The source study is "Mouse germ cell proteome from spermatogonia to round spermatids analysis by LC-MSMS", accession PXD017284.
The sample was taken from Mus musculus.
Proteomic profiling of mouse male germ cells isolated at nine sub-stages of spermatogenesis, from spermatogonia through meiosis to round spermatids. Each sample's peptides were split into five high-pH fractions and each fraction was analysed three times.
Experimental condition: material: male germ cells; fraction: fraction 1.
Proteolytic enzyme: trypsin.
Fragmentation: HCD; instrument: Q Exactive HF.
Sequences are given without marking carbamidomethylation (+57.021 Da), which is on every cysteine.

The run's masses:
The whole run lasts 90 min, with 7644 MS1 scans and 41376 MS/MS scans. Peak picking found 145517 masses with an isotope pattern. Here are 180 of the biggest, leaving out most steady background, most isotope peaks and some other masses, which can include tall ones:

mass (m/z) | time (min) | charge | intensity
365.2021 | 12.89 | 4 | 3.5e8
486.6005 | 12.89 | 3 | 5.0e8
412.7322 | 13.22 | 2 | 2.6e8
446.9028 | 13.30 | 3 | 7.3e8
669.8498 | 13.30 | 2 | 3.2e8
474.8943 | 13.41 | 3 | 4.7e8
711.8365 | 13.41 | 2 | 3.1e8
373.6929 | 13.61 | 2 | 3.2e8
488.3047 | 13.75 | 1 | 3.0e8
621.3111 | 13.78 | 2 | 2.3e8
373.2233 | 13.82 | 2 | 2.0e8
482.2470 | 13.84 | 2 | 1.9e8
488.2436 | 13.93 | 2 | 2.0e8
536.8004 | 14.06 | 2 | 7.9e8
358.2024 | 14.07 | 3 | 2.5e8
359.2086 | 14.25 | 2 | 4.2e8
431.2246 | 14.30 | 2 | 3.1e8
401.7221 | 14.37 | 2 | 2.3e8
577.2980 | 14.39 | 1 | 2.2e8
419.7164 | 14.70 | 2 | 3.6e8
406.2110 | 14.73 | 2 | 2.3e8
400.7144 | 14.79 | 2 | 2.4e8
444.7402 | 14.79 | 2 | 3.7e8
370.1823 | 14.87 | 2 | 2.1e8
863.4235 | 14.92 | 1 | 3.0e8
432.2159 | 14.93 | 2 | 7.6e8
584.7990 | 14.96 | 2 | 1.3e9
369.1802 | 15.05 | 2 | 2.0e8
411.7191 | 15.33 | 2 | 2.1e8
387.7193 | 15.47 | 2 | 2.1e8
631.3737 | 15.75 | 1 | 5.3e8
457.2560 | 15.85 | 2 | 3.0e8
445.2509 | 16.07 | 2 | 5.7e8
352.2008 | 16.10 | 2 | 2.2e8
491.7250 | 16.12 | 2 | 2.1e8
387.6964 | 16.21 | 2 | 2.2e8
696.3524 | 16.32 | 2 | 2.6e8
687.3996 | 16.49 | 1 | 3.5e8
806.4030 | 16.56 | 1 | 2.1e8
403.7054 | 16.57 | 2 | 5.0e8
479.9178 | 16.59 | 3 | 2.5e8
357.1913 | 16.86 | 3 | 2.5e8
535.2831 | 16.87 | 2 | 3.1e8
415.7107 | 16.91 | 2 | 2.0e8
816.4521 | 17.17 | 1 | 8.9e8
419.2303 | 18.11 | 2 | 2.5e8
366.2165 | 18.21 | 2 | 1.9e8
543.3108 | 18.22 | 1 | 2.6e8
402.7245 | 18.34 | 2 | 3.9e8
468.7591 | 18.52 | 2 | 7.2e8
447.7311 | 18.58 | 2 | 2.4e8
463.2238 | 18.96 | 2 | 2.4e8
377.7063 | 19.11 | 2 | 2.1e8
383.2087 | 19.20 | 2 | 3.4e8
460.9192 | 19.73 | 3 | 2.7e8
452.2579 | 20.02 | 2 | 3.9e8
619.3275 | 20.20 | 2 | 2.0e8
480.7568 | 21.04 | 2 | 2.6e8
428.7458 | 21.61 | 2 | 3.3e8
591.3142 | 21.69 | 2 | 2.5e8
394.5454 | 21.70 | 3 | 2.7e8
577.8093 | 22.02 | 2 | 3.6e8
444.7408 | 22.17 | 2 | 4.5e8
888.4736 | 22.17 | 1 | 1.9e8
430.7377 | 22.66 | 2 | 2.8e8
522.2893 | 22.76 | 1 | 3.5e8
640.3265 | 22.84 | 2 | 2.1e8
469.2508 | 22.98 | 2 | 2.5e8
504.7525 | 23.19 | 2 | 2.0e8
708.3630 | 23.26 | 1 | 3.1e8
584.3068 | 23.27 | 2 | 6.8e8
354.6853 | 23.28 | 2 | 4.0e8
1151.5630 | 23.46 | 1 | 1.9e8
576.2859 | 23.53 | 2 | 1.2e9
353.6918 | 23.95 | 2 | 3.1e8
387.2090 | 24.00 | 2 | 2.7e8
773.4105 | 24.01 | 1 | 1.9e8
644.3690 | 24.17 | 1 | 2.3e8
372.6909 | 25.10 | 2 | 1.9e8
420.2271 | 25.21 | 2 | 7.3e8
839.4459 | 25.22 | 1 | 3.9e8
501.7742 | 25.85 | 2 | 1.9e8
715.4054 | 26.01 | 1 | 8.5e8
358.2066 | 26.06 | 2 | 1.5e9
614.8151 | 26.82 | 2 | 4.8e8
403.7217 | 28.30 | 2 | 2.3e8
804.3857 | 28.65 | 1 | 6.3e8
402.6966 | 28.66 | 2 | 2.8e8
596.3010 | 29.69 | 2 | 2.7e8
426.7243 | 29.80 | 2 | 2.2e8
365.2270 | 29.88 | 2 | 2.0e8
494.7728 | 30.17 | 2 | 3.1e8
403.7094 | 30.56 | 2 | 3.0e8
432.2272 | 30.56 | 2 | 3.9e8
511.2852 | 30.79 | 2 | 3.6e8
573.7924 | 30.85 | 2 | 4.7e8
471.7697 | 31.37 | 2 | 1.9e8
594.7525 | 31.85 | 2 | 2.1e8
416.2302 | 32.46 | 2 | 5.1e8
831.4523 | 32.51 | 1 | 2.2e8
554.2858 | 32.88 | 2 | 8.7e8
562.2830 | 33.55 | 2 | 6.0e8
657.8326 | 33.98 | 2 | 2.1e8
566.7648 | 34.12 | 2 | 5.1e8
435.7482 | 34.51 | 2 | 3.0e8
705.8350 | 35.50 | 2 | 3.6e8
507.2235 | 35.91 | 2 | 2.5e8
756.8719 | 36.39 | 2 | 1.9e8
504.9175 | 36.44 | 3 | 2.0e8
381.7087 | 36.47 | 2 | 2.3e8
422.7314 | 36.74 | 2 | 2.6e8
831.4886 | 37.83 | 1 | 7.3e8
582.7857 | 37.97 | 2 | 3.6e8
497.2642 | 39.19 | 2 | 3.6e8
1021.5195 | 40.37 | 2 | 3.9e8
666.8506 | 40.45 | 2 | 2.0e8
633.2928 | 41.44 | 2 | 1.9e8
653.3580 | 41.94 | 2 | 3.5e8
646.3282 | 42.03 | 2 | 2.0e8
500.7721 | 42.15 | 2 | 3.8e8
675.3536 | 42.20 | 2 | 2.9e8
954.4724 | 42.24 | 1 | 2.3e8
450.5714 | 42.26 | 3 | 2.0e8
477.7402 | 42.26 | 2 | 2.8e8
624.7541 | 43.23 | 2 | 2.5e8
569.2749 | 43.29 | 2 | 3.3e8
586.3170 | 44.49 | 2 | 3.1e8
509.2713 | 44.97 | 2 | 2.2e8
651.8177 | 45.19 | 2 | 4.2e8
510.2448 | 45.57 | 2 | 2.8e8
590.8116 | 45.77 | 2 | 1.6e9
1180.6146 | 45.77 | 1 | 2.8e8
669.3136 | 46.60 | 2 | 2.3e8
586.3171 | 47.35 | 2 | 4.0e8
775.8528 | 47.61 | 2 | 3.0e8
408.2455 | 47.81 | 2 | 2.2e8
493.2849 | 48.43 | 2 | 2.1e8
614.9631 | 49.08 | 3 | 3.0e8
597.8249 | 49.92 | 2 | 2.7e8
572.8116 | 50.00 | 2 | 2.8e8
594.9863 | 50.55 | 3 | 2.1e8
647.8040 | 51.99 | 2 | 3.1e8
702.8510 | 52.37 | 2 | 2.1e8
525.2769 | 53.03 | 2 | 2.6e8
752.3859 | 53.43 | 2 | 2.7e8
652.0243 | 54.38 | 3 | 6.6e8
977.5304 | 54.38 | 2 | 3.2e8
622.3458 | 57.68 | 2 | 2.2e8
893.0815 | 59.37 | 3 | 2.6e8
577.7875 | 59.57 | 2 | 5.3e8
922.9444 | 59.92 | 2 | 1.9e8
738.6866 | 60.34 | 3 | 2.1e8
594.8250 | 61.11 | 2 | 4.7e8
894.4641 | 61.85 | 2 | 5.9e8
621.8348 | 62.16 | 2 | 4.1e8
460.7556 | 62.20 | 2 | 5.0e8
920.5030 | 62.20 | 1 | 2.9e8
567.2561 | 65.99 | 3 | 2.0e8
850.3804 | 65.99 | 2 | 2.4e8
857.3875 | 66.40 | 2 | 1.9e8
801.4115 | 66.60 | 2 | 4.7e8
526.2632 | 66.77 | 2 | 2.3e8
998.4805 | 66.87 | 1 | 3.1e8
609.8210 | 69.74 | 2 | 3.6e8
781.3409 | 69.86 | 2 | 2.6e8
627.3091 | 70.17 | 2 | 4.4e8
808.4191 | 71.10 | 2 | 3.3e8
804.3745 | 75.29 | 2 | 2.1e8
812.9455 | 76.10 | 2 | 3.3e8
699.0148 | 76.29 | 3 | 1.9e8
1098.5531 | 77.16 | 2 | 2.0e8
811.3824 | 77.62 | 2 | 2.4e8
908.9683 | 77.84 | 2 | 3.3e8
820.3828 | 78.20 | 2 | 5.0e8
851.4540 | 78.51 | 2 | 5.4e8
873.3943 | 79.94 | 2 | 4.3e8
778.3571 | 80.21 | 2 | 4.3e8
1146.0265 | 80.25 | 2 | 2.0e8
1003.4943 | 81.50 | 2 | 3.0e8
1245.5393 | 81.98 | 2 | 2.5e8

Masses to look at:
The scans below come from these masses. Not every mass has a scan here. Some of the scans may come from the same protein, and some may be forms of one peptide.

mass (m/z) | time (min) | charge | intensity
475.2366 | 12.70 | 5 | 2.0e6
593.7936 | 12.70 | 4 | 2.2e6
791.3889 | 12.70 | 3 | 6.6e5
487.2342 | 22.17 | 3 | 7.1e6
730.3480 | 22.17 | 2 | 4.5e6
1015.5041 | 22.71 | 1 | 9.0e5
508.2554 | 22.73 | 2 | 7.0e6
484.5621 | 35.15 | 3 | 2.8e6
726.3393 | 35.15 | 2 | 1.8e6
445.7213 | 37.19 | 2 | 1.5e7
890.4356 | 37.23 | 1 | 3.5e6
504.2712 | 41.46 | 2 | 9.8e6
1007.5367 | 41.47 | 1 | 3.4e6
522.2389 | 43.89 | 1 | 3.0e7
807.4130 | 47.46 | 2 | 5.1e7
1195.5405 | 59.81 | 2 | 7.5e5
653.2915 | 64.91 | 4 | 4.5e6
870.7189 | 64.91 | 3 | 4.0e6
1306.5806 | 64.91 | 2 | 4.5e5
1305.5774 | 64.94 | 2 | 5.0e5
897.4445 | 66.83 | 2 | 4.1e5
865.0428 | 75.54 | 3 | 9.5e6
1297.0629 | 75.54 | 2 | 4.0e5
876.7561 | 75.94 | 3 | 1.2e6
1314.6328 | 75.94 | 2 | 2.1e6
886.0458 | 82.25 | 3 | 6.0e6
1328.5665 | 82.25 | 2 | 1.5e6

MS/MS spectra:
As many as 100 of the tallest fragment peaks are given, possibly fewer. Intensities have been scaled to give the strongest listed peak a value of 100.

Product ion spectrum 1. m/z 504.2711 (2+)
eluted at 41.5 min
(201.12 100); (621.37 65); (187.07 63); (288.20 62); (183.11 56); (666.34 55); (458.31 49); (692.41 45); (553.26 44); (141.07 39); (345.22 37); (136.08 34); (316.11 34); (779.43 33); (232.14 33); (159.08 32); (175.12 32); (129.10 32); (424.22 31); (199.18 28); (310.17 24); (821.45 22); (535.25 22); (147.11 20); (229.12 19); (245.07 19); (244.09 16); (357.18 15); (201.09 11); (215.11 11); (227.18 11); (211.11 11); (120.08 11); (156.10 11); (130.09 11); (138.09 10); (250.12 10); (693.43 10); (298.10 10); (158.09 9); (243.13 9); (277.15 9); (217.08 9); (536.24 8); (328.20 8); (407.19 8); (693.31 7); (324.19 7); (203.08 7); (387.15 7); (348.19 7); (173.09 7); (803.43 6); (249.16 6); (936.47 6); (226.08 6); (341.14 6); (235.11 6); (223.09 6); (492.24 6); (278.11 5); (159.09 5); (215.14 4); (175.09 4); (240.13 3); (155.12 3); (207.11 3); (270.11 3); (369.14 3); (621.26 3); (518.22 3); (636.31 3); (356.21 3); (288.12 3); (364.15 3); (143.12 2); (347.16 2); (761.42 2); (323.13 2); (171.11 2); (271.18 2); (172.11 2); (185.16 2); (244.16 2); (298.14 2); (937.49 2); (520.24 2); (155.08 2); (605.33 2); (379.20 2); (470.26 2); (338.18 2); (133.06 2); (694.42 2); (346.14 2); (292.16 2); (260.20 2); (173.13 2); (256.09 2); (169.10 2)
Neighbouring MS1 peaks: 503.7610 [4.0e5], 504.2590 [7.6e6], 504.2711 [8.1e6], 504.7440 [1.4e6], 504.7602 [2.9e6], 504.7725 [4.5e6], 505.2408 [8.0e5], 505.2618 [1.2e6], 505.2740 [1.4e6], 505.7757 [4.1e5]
Assigned peaks: 147.11 (y1 +K) | 310.17 (y2 +Y) | 424.22 (y3 +N) | 553.26 (y4 +E) | 666.34 (y5 +L) | 779.43 (y6 +L) | 229.12 (b2 +EV) | 129.10 (y1-H2O) | 130.09 (y1-NH3) | 292.16 (y2-H2O) | 407.19 (y3-NH3) | 535.25 (y4-H2O) | 761.42 (y6-H2O) | 211.11 (b2-H2O) | 324.19 (b3-H2O) | 201.12 (a2) | 356.21 (int LLE) | 357.18 (int LEN) | 470.26 (int LLEN) | 520.24 (int LENY) | 136.08 (imm(Y))
Best candidate: EVLLENYK (0.99)
Protein: Serine/threonine-protein kinase 31 (Stk31, Q99MW1)

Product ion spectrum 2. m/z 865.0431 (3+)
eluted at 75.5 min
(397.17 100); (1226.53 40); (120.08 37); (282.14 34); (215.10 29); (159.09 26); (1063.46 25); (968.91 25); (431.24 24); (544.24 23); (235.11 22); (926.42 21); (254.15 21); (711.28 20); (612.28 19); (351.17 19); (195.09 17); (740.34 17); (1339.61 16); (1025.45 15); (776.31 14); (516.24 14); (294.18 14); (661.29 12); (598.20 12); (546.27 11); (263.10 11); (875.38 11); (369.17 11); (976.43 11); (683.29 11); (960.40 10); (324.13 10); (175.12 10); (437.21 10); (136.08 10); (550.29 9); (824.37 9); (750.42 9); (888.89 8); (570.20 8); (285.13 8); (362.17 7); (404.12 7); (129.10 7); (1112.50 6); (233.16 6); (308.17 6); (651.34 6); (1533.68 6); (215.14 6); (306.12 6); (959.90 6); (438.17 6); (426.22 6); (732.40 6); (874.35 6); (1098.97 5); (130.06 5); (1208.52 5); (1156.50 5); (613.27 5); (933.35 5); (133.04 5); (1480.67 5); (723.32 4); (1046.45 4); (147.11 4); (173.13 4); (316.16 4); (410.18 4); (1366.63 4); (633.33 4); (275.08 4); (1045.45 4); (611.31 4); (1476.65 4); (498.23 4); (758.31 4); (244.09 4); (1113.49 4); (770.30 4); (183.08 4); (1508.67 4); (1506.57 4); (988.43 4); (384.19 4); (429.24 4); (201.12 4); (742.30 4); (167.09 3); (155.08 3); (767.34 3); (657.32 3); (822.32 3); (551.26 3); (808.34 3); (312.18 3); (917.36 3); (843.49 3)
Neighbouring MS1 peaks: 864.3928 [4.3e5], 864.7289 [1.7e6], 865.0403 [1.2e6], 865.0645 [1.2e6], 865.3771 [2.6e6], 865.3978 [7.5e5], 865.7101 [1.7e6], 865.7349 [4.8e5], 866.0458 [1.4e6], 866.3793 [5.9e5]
Assigned peaks: 147.11 (y1 +K) | 294.18 (y2 +F) | 431.24 (y3 +H) | 546.27 (y4 +D) | 661.29 (y5 +D) | 776.31 (y6 +D) | 875.38 (y7 +V) | 976.43 (y8 +T) | 1063.46 (y9 +S) | 1226.53 (y10 +Y) | 1339.61 (y11 +I) | 1476.65 (y12 +H) | 1533.68 (y13 +G) | 767.34 (y13²⁺) | 888.89 (y15²⁺ +NE) | 968.91 (y16²⁺ +C) | 1025.45 (y17²⁺ +L) | 1098.97 (y18²⁺ +F) | 1156.50 (y19²⁺ +D) | 183.08 (b2 +[-17.0265]-QA) | 282.14 (b3 +V) | 397.17 (b4 +D) | 544.24 (b5 +F) | 657.32 (b6 +L) | 129.10 (y1-H2O) | 758.31 (y6-H2O) | 1045.45 (y9-H2O) | 1208.52 (y10-H2O) | 959.90 (y16-H2O²⁺) | 960.40 (y16-NH3²⁺) | 155.08 (a2) | 254.15 (a3) | 369.17 (a4) | 516.24 (a5) | 167.09 (int GH-CO) | 173.13 (int TV-CO) | 195.09 (int GH) | 201.12 (int TV) | 215.10 (int VD) | 235.11 (int DF-CO) | 244.09 (int NE) | 263.10 (int DF) | 275.08 (int CN) | 285.13 (int HF) | 306.12 (int EGH-H2O) | 308.17 (int GHI) | 324.13 (int EGH) | 362.17 (int VDF) | 404.12 (int CNE) | 437.21 (int EGHI) | 438.17 (int NEGH) | 120.08 (imm(F)) | 133.04 (imm(C(cam))) | 136.08 (imm(Y)) | 1046.45 (y9-H2O M+1)
Best candidate: [-17.0265]-QAVDFLCNEGHIYSTVDDDHFK (0.99)
Protein: Replication protein A 32 kDa subunit (Rpa2, Q62193)

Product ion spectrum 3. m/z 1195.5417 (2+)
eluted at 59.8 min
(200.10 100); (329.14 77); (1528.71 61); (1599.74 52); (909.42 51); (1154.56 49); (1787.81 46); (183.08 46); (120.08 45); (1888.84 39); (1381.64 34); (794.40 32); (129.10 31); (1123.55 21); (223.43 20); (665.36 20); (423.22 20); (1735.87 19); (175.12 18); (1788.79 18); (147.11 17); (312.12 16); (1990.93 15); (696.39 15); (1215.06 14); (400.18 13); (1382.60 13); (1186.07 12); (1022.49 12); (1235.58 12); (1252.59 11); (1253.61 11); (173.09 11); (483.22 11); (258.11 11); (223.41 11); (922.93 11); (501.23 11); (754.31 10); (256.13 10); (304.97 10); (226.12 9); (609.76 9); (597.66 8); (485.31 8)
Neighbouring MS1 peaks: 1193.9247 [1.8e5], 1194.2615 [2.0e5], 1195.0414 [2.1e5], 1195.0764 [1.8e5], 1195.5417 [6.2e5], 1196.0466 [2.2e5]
Assigned peaks: 147.11 (y1 +K) | 423.22 (y3 +FE) | 665.36 (y5 +NK) | 794.40 (y6 +E) | 909.42 (y7 +D) | 1022.49 (y8 +I) | 1123.55 (y9 +T) | 1252.59 (y10 +E) | 1381.64 (y11 +E) | 1528.71 (y12 +F) | 1599.74 (y13 +A) | 1787.81 (y15 +GM) | 1888.84 (y16 +T) | 200.10 (b2 +AQ) | 329.14 (b3 +E) | 400.18 (b4 +A) | 501.23 (b5 +T) | 129.10 (y1-H2O) | 1235.58 (y10-NH3) | 183.08 (b2-NH3) | 312.12 (b3-NH3) | 483.22 (b5-H2O) | 173.09 (int AT) | 120.08 (imm(F))
Best candidate: AQEATTGMAFEETIDENKFEK as its M+1 isotope (0.99)
Protein: 17S U2 SnRNP complex component HTATSF1 (Htatsf1, Q8BGC0)

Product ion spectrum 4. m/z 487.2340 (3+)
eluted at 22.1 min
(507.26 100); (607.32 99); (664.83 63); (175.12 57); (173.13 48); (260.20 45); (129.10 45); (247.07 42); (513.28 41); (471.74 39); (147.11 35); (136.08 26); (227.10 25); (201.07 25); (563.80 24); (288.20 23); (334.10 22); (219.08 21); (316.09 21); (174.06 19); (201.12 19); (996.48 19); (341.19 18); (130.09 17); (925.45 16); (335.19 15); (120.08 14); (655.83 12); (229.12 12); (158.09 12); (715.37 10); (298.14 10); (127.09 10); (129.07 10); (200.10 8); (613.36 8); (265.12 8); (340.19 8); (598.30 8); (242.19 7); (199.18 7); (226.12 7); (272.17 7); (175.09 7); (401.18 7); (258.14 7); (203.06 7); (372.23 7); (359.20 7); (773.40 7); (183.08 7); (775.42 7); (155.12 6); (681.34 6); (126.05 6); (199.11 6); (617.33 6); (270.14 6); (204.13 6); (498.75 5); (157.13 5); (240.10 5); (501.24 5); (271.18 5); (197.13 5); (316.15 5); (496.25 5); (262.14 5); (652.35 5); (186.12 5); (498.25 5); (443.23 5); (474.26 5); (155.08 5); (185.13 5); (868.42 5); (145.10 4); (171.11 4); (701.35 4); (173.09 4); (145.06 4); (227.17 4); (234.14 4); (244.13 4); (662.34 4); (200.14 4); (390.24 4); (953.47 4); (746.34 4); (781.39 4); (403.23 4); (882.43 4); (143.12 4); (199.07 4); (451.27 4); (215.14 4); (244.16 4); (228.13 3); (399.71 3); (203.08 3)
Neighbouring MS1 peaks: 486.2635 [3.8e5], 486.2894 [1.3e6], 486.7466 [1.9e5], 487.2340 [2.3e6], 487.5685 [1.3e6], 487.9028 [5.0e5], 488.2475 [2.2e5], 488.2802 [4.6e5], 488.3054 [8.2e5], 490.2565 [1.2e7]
Assigned peaks: 175.12 (y1 +R) | 359.20 (y3 +PS) | 513.28 (y5 +PG) | 335.19 (y6²⁺ +R) | 399.71 (y7²⁺ +E) | 443.23 (y8²⁺ +S) | 471.74 (y9²⁺ +G) | 507.26 (y10²⁺ +A) | 563.80 (y11²⁺ +I) | 607.32 (y12²⁺ +S) | 664.83 (y13²⁺ +D) | 247.07 (b2 +MD) | 334.10 (b3 +S) | 158.09 (y1-NH3) | 341.19 (y3-H2O) | 200.10 (y4-NH3²⁺) | 496.25 (y5-NH3) | 652.35 (y6-NH3) | 781.39 (y7-NH3) | 868.42 (y8-NH3) | 925.45 (y9-NH3) | 996.48 (y10-NH3) | 498.25 (y10-H2O²⁺) | 498.75 (y10-NH3²⁺) | 598.30 (y12-H2O²⁺) | 655.83 (y13-H2O²⁺) | 316.09 (b3-H2O) | 219.08 (a2) | 127.09 (int PG-CO) | 129.07 (int AG) | 145.06 (int GS) | 155.08 (int PG) | 157.13 (int IA-CO) | 173.13 (int SI-CO) | 185.13 (int IA) | 201.12 (int SI) | 203.06 (int DS) | 298.14 (int DSI-H2O) | 316.15 (int DSI)
Best candidate: MDSIAGSERPGPSR (0.99)
Protein: 17S U2 SnRNP complex component HTATSF1 (Htatsf1, Q8BGC0)

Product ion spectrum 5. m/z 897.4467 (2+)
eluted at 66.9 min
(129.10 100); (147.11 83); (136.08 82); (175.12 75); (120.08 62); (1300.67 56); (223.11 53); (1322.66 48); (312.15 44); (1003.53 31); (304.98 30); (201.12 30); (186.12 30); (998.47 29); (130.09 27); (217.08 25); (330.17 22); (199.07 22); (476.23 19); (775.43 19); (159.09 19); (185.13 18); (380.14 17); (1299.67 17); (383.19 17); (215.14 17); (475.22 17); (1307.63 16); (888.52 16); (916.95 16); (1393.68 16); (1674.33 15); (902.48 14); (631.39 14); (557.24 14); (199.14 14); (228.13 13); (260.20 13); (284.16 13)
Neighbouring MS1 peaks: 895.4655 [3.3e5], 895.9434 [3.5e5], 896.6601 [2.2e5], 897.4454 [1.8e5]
Assigned peaks: 147.11 (y1 +K) | 631.39 (y6) | 775.43 (y8 +GS) | 888.52 (y9 +L) | 1003.53 (y10 +N[+0.9840]) | 1322.66 (y13 +GDF) | 1393.68 (y14 +A) | 217.08 (b2 +ES) | 330.17 (b3 +L) | 129.10 (y1-H2O) | 130.09 (y1-NH3) | 201.12 (y2-NH3) | 199.07 (b2-H2O) | 312.15 (b3-H2O) | 383.19 (b4-H2O) | 185.13 (int LA) | 120.08 (imm(F))
Best candidate: ESLAAGDFN[+0.9840]LGSNVSLAK (0.98)
Protein: Serine/threonine-protein kinase 31 (Stk31, Q99MW1)

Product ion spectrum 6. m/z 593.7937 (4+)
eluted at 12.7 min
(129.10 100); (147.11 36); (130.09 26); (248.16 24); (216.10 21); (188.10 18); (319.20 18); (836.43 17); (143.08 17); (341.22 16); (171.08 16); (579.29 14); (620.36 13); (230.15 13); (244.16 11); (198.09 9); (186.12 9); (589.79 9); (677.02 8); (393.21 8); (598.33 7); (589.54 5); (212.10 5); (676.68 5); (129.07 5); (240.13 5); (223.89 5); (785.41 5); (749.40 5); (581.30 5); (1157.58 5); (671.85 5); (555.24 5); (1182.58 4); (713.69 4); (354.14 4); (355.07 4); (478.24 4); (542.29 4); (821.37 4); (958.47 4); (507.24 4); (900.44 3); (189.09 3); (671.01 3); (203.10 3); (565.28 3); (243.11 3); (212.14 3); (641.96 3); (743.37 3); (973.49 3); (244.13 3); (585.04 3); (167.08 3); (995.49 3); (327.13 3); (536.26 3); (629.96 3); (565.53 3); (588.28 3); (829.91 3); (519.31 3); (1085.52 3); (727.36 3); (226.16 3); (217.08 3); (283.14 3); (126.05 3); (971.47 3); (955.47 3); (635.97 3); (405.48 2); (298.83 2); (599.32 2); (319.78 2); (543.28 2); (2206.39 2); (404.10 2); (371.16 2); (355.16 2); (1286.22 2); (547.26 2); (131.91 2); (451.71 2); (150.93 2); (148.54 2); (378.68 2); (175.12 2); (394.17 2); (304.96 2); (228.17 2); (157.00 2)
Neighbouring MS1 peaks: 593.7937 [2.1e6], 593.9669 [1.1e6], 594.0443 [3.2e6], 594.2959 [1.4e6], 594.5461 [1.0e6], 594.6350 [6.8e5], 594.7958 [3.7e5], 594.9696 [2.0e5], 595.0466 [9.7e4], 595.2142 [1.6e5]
Assigned peaks: 147.11 (y1 +K) | 248.16 (y2 +T) | 319.20 (y3 +A) | 519.31 (y5 +SL) | 620.36 (y6 +T) | 749.40 (y7 +E) | 836.43 (y8 +S) | 973.49 (y9 +H) | 1157.58 (y11 +PS) | 579.29 (y11²⁺) | 671.85 (y13²⁺ +GK) | 676.68 (y19³⁺) | 565.28 (y21⁴⁺ +TE) | 216.10 (b2 +NT) | 451.71 (b8²⁺) | 129.10 (y1-H2O) | 130.09 (y1-NH3) | 230.15 (y2-H2O) | 955.47 (y9-H2O) | 478.24 (y9-H2O²⁺) | 727.36 (y14-NH3²⁺) | 198.09 (b2-H2O) | 327.13 (b3-H2O) | 378.68 (b7-NH3²⁺) | 188.10 (a2) | 589.54 (p-NH3⁴⁺) | 354.14 (int HSE) | 565.53 (y21⁴⁺ M+1) | 589.79 (p-NH3⁴⁺ M+1) | 677.02 (y19³⁺ M+1)
Best candidate: NTEKDKGEQGKPSHSETSLATK (0.99)
Protein: Nuclear speckle splicing regulatory protein 1 (Nsrp1, Q5NCR9)

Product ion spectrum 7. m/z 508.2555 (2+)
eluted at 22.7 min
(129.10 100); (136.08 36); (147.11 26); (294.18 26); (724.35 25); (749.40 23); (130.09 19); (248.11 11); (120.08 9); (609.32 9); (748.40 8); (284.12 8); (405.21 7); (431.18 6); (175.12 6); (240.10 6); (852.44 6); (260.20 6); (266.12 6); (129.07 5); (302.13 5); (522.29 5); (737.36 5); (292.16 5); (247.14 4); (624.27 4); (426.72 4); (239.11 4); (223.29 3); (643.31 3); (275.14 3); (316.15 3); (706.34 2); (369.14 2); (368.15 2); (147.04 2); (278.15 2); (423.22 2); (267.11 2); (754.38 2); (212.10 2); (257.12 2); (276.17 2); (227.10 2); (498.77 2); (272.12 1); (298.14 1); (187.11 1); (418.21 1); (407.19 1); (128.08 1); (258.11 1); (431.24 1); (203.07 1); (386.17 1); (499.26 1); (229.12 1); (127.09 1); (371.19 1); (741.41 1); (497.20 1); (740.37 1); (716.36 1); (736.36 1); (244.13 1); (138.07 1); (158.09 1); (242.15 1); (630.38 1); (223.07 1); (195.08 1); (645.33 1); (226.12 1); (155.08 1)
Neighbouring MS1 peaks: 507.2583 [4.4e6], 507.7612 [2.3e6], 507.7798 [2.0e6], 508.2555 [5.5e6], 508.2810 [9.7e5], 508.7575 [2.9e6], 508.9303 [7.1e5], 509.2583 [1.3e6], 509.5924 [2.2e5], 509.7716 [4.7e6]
Assigned peaks: 147.11 (y1 +K) | 294.18 (y2 +F) | 423.22 (y3 +E) | 522.29 (y4 +V) | 609.32 (y5 +S) | 724.35 (y6 +D) | 852.44 (y7 +K) | 426.72 (y7²⁺) | 292.16 (b2 +YK) | 407.19 (b3 +D) | 129.10 (y1-H2O) | 130.09 (y1-NH3) | 276.17 (y2-H2O) | 405.21 (y3-H2O) | 706.34 (y6-H2O) | 418.21 (y7-NH3²⁺) | 275.14 (b2-NH3) | 187.11 (int SV) | 203.07 (int DS) | 229.12 (int VE) | 244.13 (int KD) | 284.12 (int DSV-H2O) | 298.14 (int SVE-H2O) | 302.13 (int DSV) | 316.15 (int SVE) | 431.18 (int DSVE) | 120.08 (imm(F)) | 136.08 (imm(Y))
Best candidate: YKDSVEFK (0.99)
Protein: Serine/threonine-protein kinase 31 (Stk31, Q99MW1)

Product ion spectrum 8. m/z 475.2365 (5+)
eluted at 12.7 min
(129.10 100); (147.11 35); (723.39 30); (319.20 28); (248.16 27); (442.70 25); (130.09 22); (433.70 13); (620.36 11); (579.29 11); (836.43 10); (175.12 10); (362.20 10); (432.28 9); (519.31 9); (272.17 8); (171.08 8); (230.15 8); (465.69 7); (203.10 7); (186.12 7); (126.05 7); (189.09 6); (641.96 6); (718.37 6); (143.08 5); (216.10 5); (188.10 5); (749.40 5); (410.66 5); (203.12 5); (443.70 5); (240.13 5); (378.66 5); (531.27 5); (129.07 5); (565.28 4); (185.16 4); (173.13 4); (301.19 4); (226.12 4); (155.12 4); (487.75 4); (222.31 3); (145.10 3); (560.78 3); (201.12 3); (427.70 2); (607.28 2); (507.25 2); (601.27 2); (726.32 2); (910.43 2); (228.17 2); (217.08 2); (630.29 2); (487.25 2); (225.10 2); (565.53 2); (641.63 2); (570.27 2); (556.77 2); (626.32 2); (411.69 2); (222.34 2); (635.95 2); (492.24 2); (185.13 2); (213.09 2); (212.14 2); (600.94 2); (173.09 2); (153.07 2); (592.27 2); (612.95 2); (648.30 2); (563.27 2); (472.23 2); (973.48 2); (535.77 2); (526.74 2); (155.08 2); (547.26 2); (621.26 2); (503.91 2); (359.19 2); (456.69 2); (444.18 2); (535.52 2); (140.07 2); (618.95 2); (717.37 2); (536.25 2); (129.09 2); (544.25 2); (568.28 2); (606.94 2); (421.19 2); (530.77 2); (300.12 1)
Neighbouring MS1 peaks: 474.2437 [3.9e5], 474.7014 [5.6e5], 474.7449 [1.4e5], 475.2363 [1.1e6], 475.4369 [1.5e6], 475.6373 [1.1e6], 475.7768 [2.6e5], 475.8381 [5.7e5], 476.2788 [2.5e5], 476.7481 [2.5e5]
The same neutral mass as scan 6, at another charge and at about the same time. The peaks in common include that scan's y2, y3, y5, y6, y7, y8, y9 and y11²⁺.
Assigned peaks: 147.11 (y1 +K) | 248.16 (y2 +T) | 319.20 (y3 +A) | 432.28 (y4 +L) | 519.31 (y5 +S) | 620.36 (y6 +T) | 749.40 (y7 +E) | 836.43 (y8 +S) | 973.48 (y9 +H) | 487.25 (y9²⁺) | 530.77 (y10²⁺ +S) | 579.29 (y11²⁺ +P) | 216.10 (b2 +NT) | 544.25 (b10²⁺) | 129.10 (y1-H2O) | 130.09 (y1-NH3) | 230.15 (y2-H2O) | 301.19 (y3-H2O) | 442.70 (b8-H2O²⁺) | 648.30 (b12-NH3²⁺) | 188.10 (a2) | 359.19 (int TEK)
Best candidate: NTEKDKGEQGKPSHSETSLATK (0.99)
Protein: Nuclear speckle splicing regulatory protein 1 (Nsrp1, Q5NCR9)

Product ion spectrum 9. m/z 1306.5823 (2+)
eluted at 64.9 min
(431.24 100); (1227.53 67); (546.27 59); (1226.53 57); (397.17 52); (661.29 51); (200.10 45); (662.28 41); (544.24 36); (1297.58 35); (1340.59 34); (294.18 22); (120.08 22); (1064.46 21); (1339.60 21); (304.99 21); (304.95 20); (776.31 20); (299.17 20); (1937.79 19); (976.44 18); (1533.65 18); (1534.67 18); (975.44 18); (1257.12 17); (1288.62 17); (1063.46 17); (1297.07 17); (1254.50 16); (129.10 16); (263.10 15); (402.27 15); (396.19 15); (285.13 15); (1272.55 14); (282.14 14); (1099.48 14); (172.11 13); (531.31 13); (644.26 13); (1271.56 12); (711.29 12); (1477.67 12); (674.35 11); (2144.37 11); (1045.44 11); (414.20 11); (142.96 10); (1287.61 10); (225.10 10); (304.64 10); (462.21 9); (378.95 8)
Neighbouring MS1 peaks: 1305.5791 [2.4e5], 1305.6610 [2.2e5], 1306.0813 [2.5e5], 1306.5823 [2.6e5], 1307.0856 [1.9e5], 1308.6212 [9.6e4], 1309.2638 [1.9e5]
Assigned peaks: 294.18 (y2 +FK) | 431.24 (y3 +H) | 546.27 (y4 +D) | 661.29 (y5 +D) | 776.31 (y6 +D) | 976.44 (y8 +TV) | 1063.46 (y9 +S) | 1226.53 (y10 +Y) | 1339.60 (y11 +I) | 1937.79 (y16) | 1099.48 (y18²⁺ +FL) | 200.10 (b2 +QA) | 299.17 (b3 +V) | 414.20 (b4 +D) | 674.35 (b6 +FL) | 1272.55 (b11) | 129.10 (y1-H2O) | 644.26 (y5-NH3) | 282.14 (b3-NH3) | 396.19 (b4-H2O) | 397.17 (b4-NH3) | 544.24 (b5-NH3) | 1254.50 (b11-H2O) | 172.11 (a2) | 1297.07 (p-H2O²⁺) | 1297.58 (p-NH3²⁺) | 263.10 (int DF) | 285.13 (int HF) | 120.08 (imm(F)) | 1064.46 (y9 M+1) | 1227.53 (y10 M+1) | 1340.59 (y11 M+1)
Best candidate: QAVDFLCN[+0.9840]EGHIYSTVDDDHFK as its M+1 isotope (0.50); alternatively QAVDFLCNEGHIYSTVDDDHFK as its M+2 isotope (0.40)
Deamidation and a 13C precursor both add about 1 Da.
Protein: Replication protein A 32 kDa subunit (Rpa2, Q62193)

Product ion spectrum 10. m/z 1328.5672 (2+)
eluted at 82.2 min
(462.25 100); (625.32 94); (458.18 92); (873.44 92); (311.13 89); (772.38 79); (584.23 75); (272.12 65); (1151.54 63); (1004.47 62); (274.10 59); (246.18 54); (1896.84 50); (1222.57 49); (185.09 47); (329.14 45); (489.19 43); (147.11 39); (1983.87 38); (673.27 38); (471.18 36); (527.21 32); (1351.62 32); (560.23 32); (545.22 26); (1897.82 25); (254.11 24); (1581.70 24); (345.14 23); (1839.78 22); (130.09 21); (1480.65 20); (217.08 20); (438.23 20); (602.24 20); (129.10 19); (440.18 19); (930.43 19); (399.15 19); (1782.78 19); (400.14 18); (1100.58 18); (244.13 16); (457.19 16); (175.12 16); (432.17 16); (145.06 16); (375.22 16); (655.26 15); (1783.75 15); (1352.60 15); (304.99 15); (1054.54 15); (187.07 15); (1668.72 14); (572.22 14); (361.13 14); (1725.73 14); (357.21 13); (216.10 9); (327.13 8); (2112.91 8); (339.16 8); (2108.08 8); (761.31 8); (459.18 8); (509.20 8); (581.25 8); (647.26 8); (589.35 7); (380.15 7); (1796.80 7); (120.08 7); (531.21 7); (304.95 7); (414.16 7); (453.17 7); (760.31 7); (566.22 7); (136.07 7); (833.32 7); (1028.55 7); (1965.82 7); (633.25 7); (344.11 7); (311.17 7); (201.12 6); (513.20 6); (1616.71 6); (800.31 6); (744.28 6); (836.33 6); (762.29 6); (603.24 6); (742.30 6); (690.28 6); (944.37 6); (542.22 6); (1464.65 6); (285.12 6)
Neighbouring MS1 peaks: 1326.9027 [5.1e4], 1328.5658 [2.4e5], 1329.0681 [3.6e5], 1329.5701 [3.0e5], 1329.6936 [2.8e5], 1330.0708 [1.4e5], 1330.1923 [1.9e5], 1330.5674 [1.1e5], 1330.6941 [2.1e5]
Assigned peaks: 147.11 (y1 +K) | 246.18 (y2 +V) | 375.22 (y3 +E) | 462.25 (y4 +S) | 625.32 (y5 +Y) | 772.38 (y6 +F) | 873.44 (y7 +T) | 1004.47 (y8 +M) | 1151.54 (y9 +F) | 1222.57 (y10 +A) | 1351.62 (y11 +E) | 1480.65 (y12 +E) | 1581.70 (y13 +T) | 1668.72 (y14 +S) | 1782.78 (y16 +GG) | 1839.78 (y17 +G) | 1896.84 (y18 +G) | 1983.87 (y19 +S) | 185.09 (b2 +[+42.0106]-AA) | 272.12 (b3 +S) | 329.14 (b4 +G) | 458.18 (b5 +E) | 545.22 (b6 +S) | 602.24 (b7 +G) | 673.27 (b8 +A) | 760.31 (b9 +S) | 129.10 (y1-H2O) | 130.09 (y1-NH3) | 357.21 (y3-H2O) | 254.11 (b3-H2O) | 311.13 (b4-H2O) | 440.18 (b5-H2O) | 527.21 (b6-H2O) | 584.23 (b7-H2O) | 655.26 (b8-H2O) | 742.30 (b9-H2O) | 244.13 (a3) | 145.06 (int SG) | 187.07 (int GE) | 216.10 (int ASG) | 217.08 (int ES) | 274.10 (int SGE) | 345.14 (int ASGE) | 361.13 (int SGES) | 120.08 (imm(F)) | 136.07 (imm(Y))
Best candidate: [+42.0106]-AASGESGASGGGGSTEEAFMTFYSEVK (0.99)
Protein: DnaJ homolog subfamily C member 8 (Dnajc8, Q6NZB0)

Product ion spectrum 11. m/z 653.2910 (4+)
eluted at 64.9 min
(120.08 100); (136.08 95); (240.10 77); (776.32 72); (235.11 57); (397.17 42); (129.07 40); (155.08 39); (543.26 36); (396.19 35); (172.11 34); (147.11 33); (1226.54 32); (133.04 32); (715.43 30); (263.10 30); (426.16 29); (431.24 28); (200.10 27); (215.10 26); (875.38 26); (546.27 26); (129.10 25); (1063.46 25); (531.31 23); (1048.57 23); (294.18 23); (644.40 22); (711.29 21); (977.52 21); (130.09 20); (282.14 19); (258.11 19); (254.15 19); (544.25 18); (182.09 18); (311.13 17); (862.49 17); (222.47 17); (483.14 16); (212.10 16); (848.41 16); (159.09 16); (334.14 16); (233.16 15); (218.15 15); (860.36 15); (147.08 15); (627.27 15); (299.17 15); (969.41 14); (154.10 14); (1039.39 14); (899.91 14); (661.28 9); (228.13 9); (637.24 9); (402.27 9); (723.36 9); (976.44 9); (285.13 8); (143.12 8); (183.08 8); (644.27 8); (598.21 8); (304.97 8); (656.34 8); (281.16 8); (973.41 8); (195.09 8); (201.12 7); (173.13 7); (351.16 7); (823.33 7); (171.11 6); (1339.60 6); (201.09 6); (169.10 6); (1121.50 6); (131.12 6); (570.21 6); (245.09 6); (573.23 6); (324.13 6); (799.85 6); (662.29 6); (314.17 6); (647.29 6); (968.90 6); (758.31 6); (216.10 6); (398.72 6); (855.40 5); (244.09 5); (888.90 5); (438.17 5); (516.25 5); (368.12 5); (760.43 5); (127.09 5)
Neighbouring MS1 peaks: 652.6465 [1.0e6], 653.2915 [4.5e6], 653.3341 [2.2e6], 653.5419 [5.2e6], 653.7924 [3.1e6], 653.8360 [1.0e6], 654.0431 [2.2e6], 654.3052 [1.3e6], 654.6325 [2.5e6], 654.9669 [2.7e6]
Compared with scan 2, the neutral mass is about 17.03 Da heavier. The peaks in common include that scan's y6, y7, y8, y9, y10, y11, y15²⁺ and y16²⁺. Shifted by that mass: scan 2's b2 to 200.10, b3 to 299.17.
Assigned peaks: 147.11 (y1 +K) | 294.18 (y2 +F) | 431.24 (y3 +H) | 546.27 (y4 +D) | 776.32 (y6 +DD) | 875.38 (y7 +V) | 976.44 (y8 +T) | 1063.46 (y9 +S) | 1226.54 (y10 +Y) | 1339.60 (y11 +I) | 888.90 (y15²⁺) | 968.90 (y16²⁺ +C) | 200.10 (b2 +QA) | 299.17 (b3 +V) | 129.10 (y1-H2O) | 130.09 (y1-NH3) | 758.31 (y6-H2O) | 182.09 (b2-H2O) | 183.08 (b2-NH3) | 281.16 (b3-H2O) | 282.14 (b3-NH3) | 396.19 (b4-H2O) | 397.17 (b4-NH3) | 543.26 (b5-H2O) | 656.34 (b6-H2O) | 627.27 (b11-H2O²⁺) | 172.11 (a2) | 143.12 (int AV-CO) | 171.11 (int AV) | 173.13 (int TV-CO) | 195.09 (int GH) | 201.12 (int TV) | 215.10 (int VD) | 235.11 (int DF-CO) | 244.09 (int NE) | 263.10 (int DF) | 285.13 (int HF) | 324.13 (int EGH) | 368.12 (int DDH) | 438.17 (int NEGH) | 483.14 (int DDDH) | 120.08 (imm(F)) | 133.04 (imm(C(cam))) | 136.08 (imm(Y))
Best candidate: QAVDFLCNEGHIYSTVDDDHFK (0.99)
Protein: Replication protein A 32 kDa subunit (Rpa2, Q62193)
Probable co-eluting peptide: EQADFAIEALAK [z=2] - 218.15 (y2) | 258.11 (b2) | 402.27 (y4) | 531.31 (y5) | 644.40 (y6) | 862.49 (y8) | 1048.57 (y10)

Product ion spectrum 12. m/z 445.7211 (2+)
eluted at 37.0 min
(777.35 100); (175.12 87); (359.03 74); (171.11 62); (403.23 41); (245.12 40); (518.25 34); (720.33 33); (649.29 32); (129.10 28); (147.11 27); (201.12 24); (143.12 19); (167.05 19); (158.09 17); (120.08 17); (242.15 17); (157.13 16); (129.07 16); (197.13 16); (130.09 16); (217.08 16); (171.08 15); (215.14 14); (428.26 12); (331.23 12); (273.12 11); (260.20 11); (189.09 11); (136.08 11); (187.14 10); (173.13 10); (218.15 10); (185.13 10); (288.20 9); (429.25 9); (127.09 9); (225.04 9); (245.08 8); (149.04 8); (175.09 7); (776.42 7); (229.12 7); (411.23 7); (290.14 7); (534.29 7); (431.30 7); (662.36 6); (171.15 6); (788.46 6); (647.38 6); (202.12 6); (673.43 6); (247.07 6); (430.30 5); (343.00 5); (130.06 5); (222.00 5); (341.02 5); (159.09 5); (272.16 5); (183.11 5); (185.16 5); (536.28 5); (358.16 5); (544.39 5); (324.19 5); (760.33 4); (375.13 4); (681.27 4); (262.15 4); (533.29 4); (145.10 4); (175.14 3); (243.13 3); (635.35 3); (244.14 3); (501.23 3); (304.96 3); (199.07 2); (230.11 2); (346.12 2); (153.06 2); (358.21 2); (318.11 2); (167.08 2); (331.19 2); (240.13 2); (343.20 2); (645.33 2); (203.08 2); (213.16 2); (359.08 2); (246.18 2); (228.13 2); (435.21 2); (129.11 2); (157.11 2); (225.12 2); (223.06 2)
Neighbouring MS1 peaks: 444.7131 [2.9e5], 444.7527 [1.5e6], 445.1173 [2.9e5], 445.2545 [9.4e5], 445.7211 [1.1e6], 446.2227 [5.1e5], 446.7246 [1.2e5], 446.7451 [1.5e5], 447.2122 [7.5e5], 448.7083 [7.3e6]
Assigned peaks: 175.12 (y1 +R) | 290.14 (y2 +D) | 403.23 (y3 +L) | 518.25 (y4 +D) | 649.29 (y5 +M) | 720.33 (y6 +A) | 777.35 (y7 +G) | 171.11 (b2 +LG) | 242.15 (b3 +A) | 157.11 (y1-H2O) | 158.09 (y1-NH3) | 273.12 (y2-NH3) | 501.23 (y4-NH3) | 760.33 (y7-NH3) | 143.12 (a2) | 318.11 (int AMD) | 375.13 (int GAMD) | 129.11 (imm(R))
Best candidate: LGAMDLDR (0.99)
Protein: WD repeat-containing protein 43 (Wdr43, Q6ZQL4)

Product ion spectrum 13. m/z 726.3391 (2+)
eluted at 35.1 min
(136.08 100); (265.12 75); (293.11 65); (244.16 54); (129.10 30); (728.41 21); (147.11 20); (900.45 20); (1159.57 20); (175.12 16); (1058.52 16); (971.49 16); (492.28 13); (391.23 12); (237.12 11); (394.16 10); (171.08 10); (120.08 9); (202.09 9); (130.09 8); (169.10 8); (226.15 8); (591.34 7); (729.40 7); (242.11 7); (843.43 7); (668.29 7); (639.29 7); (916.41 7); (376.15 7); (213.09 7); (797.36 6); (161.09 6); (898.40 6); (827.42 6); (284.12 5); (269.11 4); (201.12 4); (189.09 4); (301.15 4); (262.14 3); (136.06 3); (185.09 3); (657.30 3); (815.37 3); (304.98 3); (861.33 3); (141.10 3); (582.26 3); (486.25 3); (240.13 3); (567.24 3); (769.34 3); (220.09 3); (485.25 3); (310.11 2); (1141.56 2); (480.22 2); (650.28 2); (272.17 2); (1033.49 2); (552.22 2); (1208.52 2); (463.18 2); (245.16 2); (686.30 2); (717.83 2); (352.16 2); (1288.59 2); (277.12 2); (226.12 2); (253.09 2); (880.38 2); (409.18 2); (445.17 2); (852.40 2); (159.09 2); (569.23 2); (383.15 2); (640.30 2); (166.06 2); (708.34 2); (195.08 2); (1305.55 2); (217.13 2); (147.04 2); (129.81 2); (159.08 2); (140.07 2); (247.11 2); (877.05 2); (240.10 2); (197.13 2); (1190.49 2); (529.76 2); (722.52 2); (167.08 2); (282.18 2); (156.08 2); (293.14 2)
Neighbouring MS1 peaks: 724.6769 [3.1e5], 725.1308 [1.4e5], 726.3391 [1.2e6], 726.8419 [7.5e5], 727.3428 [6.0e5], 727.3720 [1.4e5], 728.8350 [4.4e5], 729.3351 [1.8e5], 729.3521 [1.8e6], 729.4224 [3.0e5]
Assigned peaks: 147.11 (y1 +K) | 244.16 (y2 +P) | 391.23 (y3 +F) | 492.28 (y4 +T) | 591.34 (y5 +V) | 728.41 (y6 +H) | 843.43 (y7 +N[+0.9840]) | 900.45 (y8 +G) | 971.49 (y9 +A) | 486.25 (y9²⁺) | 1058.52 (y10 +S) | 529.76 (y10²⁺) | 1159.57 (y11 +T) | 293.11 (b2 +YE) | 394.16 (b3 +T) | 552.22 (b5 +SA) | 861.33 (b8 +GN[+0.9840]H) | 1208.52 (b11 +VTF) | 1305.55 (b12 +P) | 129.10 (y1-H2O) | 130.09 (y1-NH3) | 226.15 (y2-H2O) | 1141.56 (y11-H2O) | 376.15 (b3-H2O) | 463.18 (b4-H2O) | 1190.49 (b11-H2O) | 265.12 (a2) | 717.83 (p-NH3²⁺) | 159.08 (int SA) | 161.09 (int TS-CO) | 171.08 (int TS-H2O) | 189.09 (int TS) | 201.12 (int VT) | 253.09 (int N[+0.9840]H) | 310.11 (int GN[+0.9840]H) | 352.16 (int N[+0.9840]HV) | 409.18 (int GN[+0.9840]HV) | 485.25 (int HVTF) | 120.08 (imm(F)) | 136.08 (imm(Y))
Best candidate: YETSAGN[+0.9840]HVTFPK (0.99)
Protein: Serine/threonine-protein kinase 31 (Stk31, Q99MW1)

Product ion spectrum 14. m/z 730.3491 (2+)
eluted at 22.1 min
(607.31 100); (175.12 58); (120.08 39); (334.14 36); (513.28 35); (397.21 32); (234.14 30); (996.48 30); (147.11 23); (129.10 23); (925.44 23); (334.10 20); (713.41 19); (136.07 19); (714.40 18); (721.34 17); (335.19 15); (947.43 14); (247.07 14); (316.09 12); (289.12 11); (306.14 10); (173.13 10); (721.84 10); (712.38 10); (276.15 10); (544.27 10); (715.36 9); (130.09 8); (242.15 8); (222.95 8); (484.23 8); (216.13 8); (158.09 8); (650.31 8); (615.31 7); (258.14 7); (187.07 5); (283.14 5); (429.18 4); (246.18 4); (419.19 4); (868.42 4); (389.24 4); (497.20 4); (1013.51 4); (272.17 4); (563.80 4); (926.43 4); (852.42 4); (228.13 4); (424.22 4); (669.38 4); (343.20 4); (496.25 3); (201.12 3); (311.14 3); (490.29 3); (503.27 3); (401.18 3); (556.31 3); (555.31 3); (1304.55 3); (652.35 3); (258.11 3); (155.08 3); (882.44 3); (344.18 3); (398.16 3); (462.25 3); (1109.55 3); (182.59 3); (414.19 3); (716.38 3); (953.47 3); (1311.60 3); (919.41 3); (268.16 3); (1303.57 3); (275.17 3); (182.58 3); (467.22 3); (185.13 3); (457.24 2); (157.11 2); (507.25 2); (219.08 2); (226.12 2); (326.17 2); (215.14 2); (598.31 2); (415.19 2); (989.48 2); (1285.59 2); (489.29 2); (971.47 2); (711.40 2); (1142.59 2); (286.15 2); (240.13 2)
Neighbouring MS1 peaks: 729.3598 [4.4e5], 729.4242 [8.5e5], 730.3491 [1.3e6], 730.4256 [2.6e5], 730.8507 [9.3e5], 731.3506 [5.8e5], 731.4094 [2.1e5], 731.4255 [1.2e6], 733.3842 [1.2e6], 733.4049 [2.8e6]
Same neutral mass as scan 4, at another charge and at about the same time. Recurring here: scan 4's b2, y1, y5, y10²⁺, y11²⁺ and y12²⁺.
Assigned peaks: 175.12 (y1 +R) | 513.28 (y5) | 669.38 (y6 +R) | 1013.51 (y10) | 507.25 (y10²⁺) | 563.80 (y11²⁺ +I) | 607.31 (y12²⁺ +S) | 247.07 (b2 +MD) | 947.43 (b9) | 1285.59 (b13) | 157.11 (y1-H2O) | 158.09 (y1-NH3) | 496.25 (y5-NH3) | 652.35 (y6-NH3) | 868.42 (y8-NH3) | 925.44 (y9-NH3) | 996.48 (y10-NH3) | 1109.55 (y11-NH3) | 598.31 (y12-H2O²⁺) | 1311.60 (y13-NH3) | 316.09 (b3-H2O) | 429.18 (b4-H2O) | 219.08 (a2) | 721.34 (p-H2O²⁺) | 721.84 (p-NH3²⁺) | 242.15 (int IAG)
Best candidate: MDSIAGSERPGPSR (0.90)
Protein: 17S U2 SnRNP complex component HTATSF1 (Htatsf1, Q8BGC0)

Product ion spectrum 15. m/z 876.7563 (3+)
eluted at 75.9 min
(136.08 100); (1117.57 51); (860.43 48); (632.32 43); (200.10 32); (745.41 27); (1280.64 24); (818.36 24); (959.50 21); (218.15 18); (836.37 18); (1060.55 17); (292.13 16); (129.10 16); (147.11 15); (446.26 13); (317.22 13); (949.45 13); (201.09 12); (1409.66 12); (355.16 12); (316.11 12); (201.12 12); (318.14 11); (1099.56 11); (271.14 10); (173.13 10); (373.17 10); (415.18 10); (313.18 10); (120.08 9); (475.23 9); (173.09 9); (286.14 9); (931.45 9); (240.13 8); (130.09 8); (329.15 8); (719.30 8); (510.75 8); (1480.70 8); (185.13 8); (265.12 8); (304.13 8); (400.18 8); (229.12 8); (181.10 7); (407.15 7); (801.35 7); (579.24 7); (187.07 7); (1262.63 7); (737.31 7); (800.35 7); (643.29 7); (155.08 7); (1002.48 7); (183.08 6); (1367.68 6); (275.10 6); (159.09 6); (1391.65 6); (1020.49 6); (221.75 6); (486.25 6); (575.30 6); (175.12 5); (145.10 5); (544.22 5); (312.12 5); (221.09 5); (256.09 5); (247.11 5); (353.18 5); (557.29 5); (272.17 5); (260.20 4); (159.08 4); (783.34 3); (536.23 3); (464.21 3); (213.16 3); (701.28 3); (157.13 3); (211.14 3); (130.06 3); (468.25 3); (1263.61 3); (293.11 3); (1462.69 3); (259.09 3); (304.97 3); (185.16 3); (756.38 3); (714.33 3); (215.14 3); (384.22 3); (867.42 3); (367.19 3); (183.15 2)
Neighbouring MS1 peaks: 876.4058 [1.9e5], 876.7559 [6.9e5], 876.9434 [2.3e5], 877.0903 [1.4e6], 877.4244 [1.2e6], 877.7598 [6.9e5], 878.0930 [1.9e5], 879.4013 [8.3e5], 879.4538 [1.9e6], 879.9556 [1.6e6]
Assigned peaks: 147.11 (y1 +K) | 218.15 (y2 +A) | 317.22 (y3 +V) | 446.26 (y4 +E) | 575.30 (y5 +E) | 632.32 (y6 +G) | 745.41 (y7 +I) | 860.43 (y8 +D) | 959.50 (y9 +V) | 1060.55 (y10 +T) | 1117.57 (y11 +G) | 1280.64 (y12 +Y) | 1409.66 (y13 +E) | 1480.70 (y14 +A) | 173.09 (b2 +AT) | 464.21 (b4 +YQ) | 579.24 (b5 +D) | 737.31 (b7 +GT) | 836.37 (b8 +V) | 949.45 (b9 +I) | 1020.49 (b10 +A) | 129.10 (y1-H2O) | 130.09 (y1-NH3) | 201.12 (y2-NH3) | 557.29 (y5-H2O) | 1099.56 (y11-H2O) | 1262.63 (y12-H2O) | 1263.61 (y12-NH3) | 1391.65 (y13-H2O) | 1462.69 (y14-H2O) | 155.08 (b2-H2O) | 318.14 (b3-H2O) | 719.30 (b7-H2O) | 818.36 (b8-H2O) | 931.45 (b9-H2O) | 1002.48 (b10-H2O) | 145.10 (a2) | 157.13 (int IA-CO) | 159.08 (int GT) | 183.08 (int AE-H2O) | 185.13 (int IA) | 185.16 (int VI-CO) | 187.07 (int GE) | 200.10 (int AQ) | 201.09 (int AE) | 213.16 (int VI) | 221.09 (int YG) | 229.12 (int DI) | 247.11 (int TY-H2O) | 259.09 (int EE) | 265.12 (int TY) | 271.14 (int AQA) | 275.10 (int EY-H2O) | 286.14 (int DIG) | 292.13 (int YQ) | 293.11 (int EY) | 313.18 (int IAQ) | 316.11 (int GEE) | 329.15 (int QAE) | 373.17 (int DGTV) | 384.22 (int IAQA) | 400.18 (int AQAE) | 407.15 (int YQD) | 415.18 (int DIGE) | 136.08 (imm(Y))
Best candidate: ATYQDGTVIAQAEYGTVDIGEEVAK (0.99)
Protein: Serine/threonine-protein kinase 31 (Stk31, Q99MW1)

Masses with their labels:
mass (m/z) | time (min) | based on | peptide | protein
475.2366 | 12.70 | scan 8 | NTEKDKGEQGKPSHSETSLATK | Nsrp1
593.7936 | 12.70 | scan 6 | NTEKDKGEQGKPSHSETSLATK | Nsrp1
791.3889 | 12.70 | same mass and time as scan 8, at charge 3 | NTEKDKGEQGKPSHSETSLATK | Nsrp1
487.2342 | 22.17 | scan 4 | MDSIAGSERPGPSR | Htatsf1
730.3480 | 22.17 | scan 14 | MDSIAGSERPGPSR | Htatsf1
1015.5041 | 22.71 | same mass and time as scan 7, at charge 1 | YKDSVEFK | Stk31
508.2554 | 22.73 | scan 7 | YKDSVEFK | Stk31
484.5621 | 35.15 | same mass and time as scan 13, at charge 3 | YETSAGN[+0.9840]HVTFPK | Stk31
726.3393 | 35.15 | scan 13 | YETSAGN[+0.9840]HVTFPK | Stk31
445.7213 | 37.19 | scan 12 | LGAMDLDR | Wdr43
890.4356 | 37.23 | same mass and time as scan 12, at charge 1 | LGAMDLDR | Wdr43
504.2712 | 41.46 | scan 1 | EVLLENYK | Stk31
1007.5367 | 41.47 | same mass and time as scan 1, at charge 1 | EVLLENYK | Stk31
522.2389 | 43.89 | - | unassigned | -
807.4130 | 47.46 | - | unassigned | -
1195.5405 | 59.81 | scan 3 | AQEATTGMAFEETIDENKFEK as its M+1 isotope | Htatsf1
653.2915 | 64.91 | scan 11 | QAVDFLCNEGHIYSTVDDDHFK | Rpa2
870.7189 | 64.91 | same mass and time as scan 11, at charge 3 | QAVDFLCNEGHIYSTVDDDHFK | Rpa2
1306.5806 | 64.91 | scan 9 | QAVDFLCN[+0.9840]EGHIYSTVDDDHFK as its M+1 isotope (uncertain) | Rpa2
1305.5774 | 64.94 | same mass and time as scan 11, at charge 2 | QAVDFLCNEGHIYSTVDDDHFK | Rpa2
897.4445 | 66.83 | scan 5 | ESLAAGDFN[+0.9840]LGSNVSLAK | Stk31
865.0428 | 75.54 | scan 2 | [-17.0265]-QAVDFLCNEGHIYSTVDDDHFK | Rpa2
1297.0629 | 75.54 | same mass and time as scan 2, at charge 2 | [-17.0265]-QAVDFLCNEGHIYSTVDDDHFK | Rpa2
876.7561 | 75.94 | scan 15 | ATYQDGTVIAQAEYGTVDIGEEVAK | Stk31
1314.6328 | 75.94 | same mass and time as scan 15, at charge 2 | ATYQDGTVIAQAEYGTVDIGEEVAK | Stk31
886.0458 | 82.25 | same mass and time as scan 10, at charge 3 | [+42.0106]-AASGESGASGGGGSTEEAFMTFYSEVK | Dnajc8
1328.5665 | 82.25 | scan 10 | [+42.0106]-AASGESGASGGGGSTEEAFMTFYSEVK | Dnajc8

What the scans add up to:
- Scans 1, 5, 7, 13 and 15: 5 peptides of Serine/threonine-protein kinase 31 (Stk31, Q99MW1). These scans cover residues 181-205, 269-299, 318-325 and 607-614 of its 1018 residues.
- Scans 3, 4 and 14: 2 peptides of 17S U2 SnRNP complex component HTATSF1 (Htatsf1, Q8BGC0). These scans cover residues 386-399 and 414-434 of its 757 residues.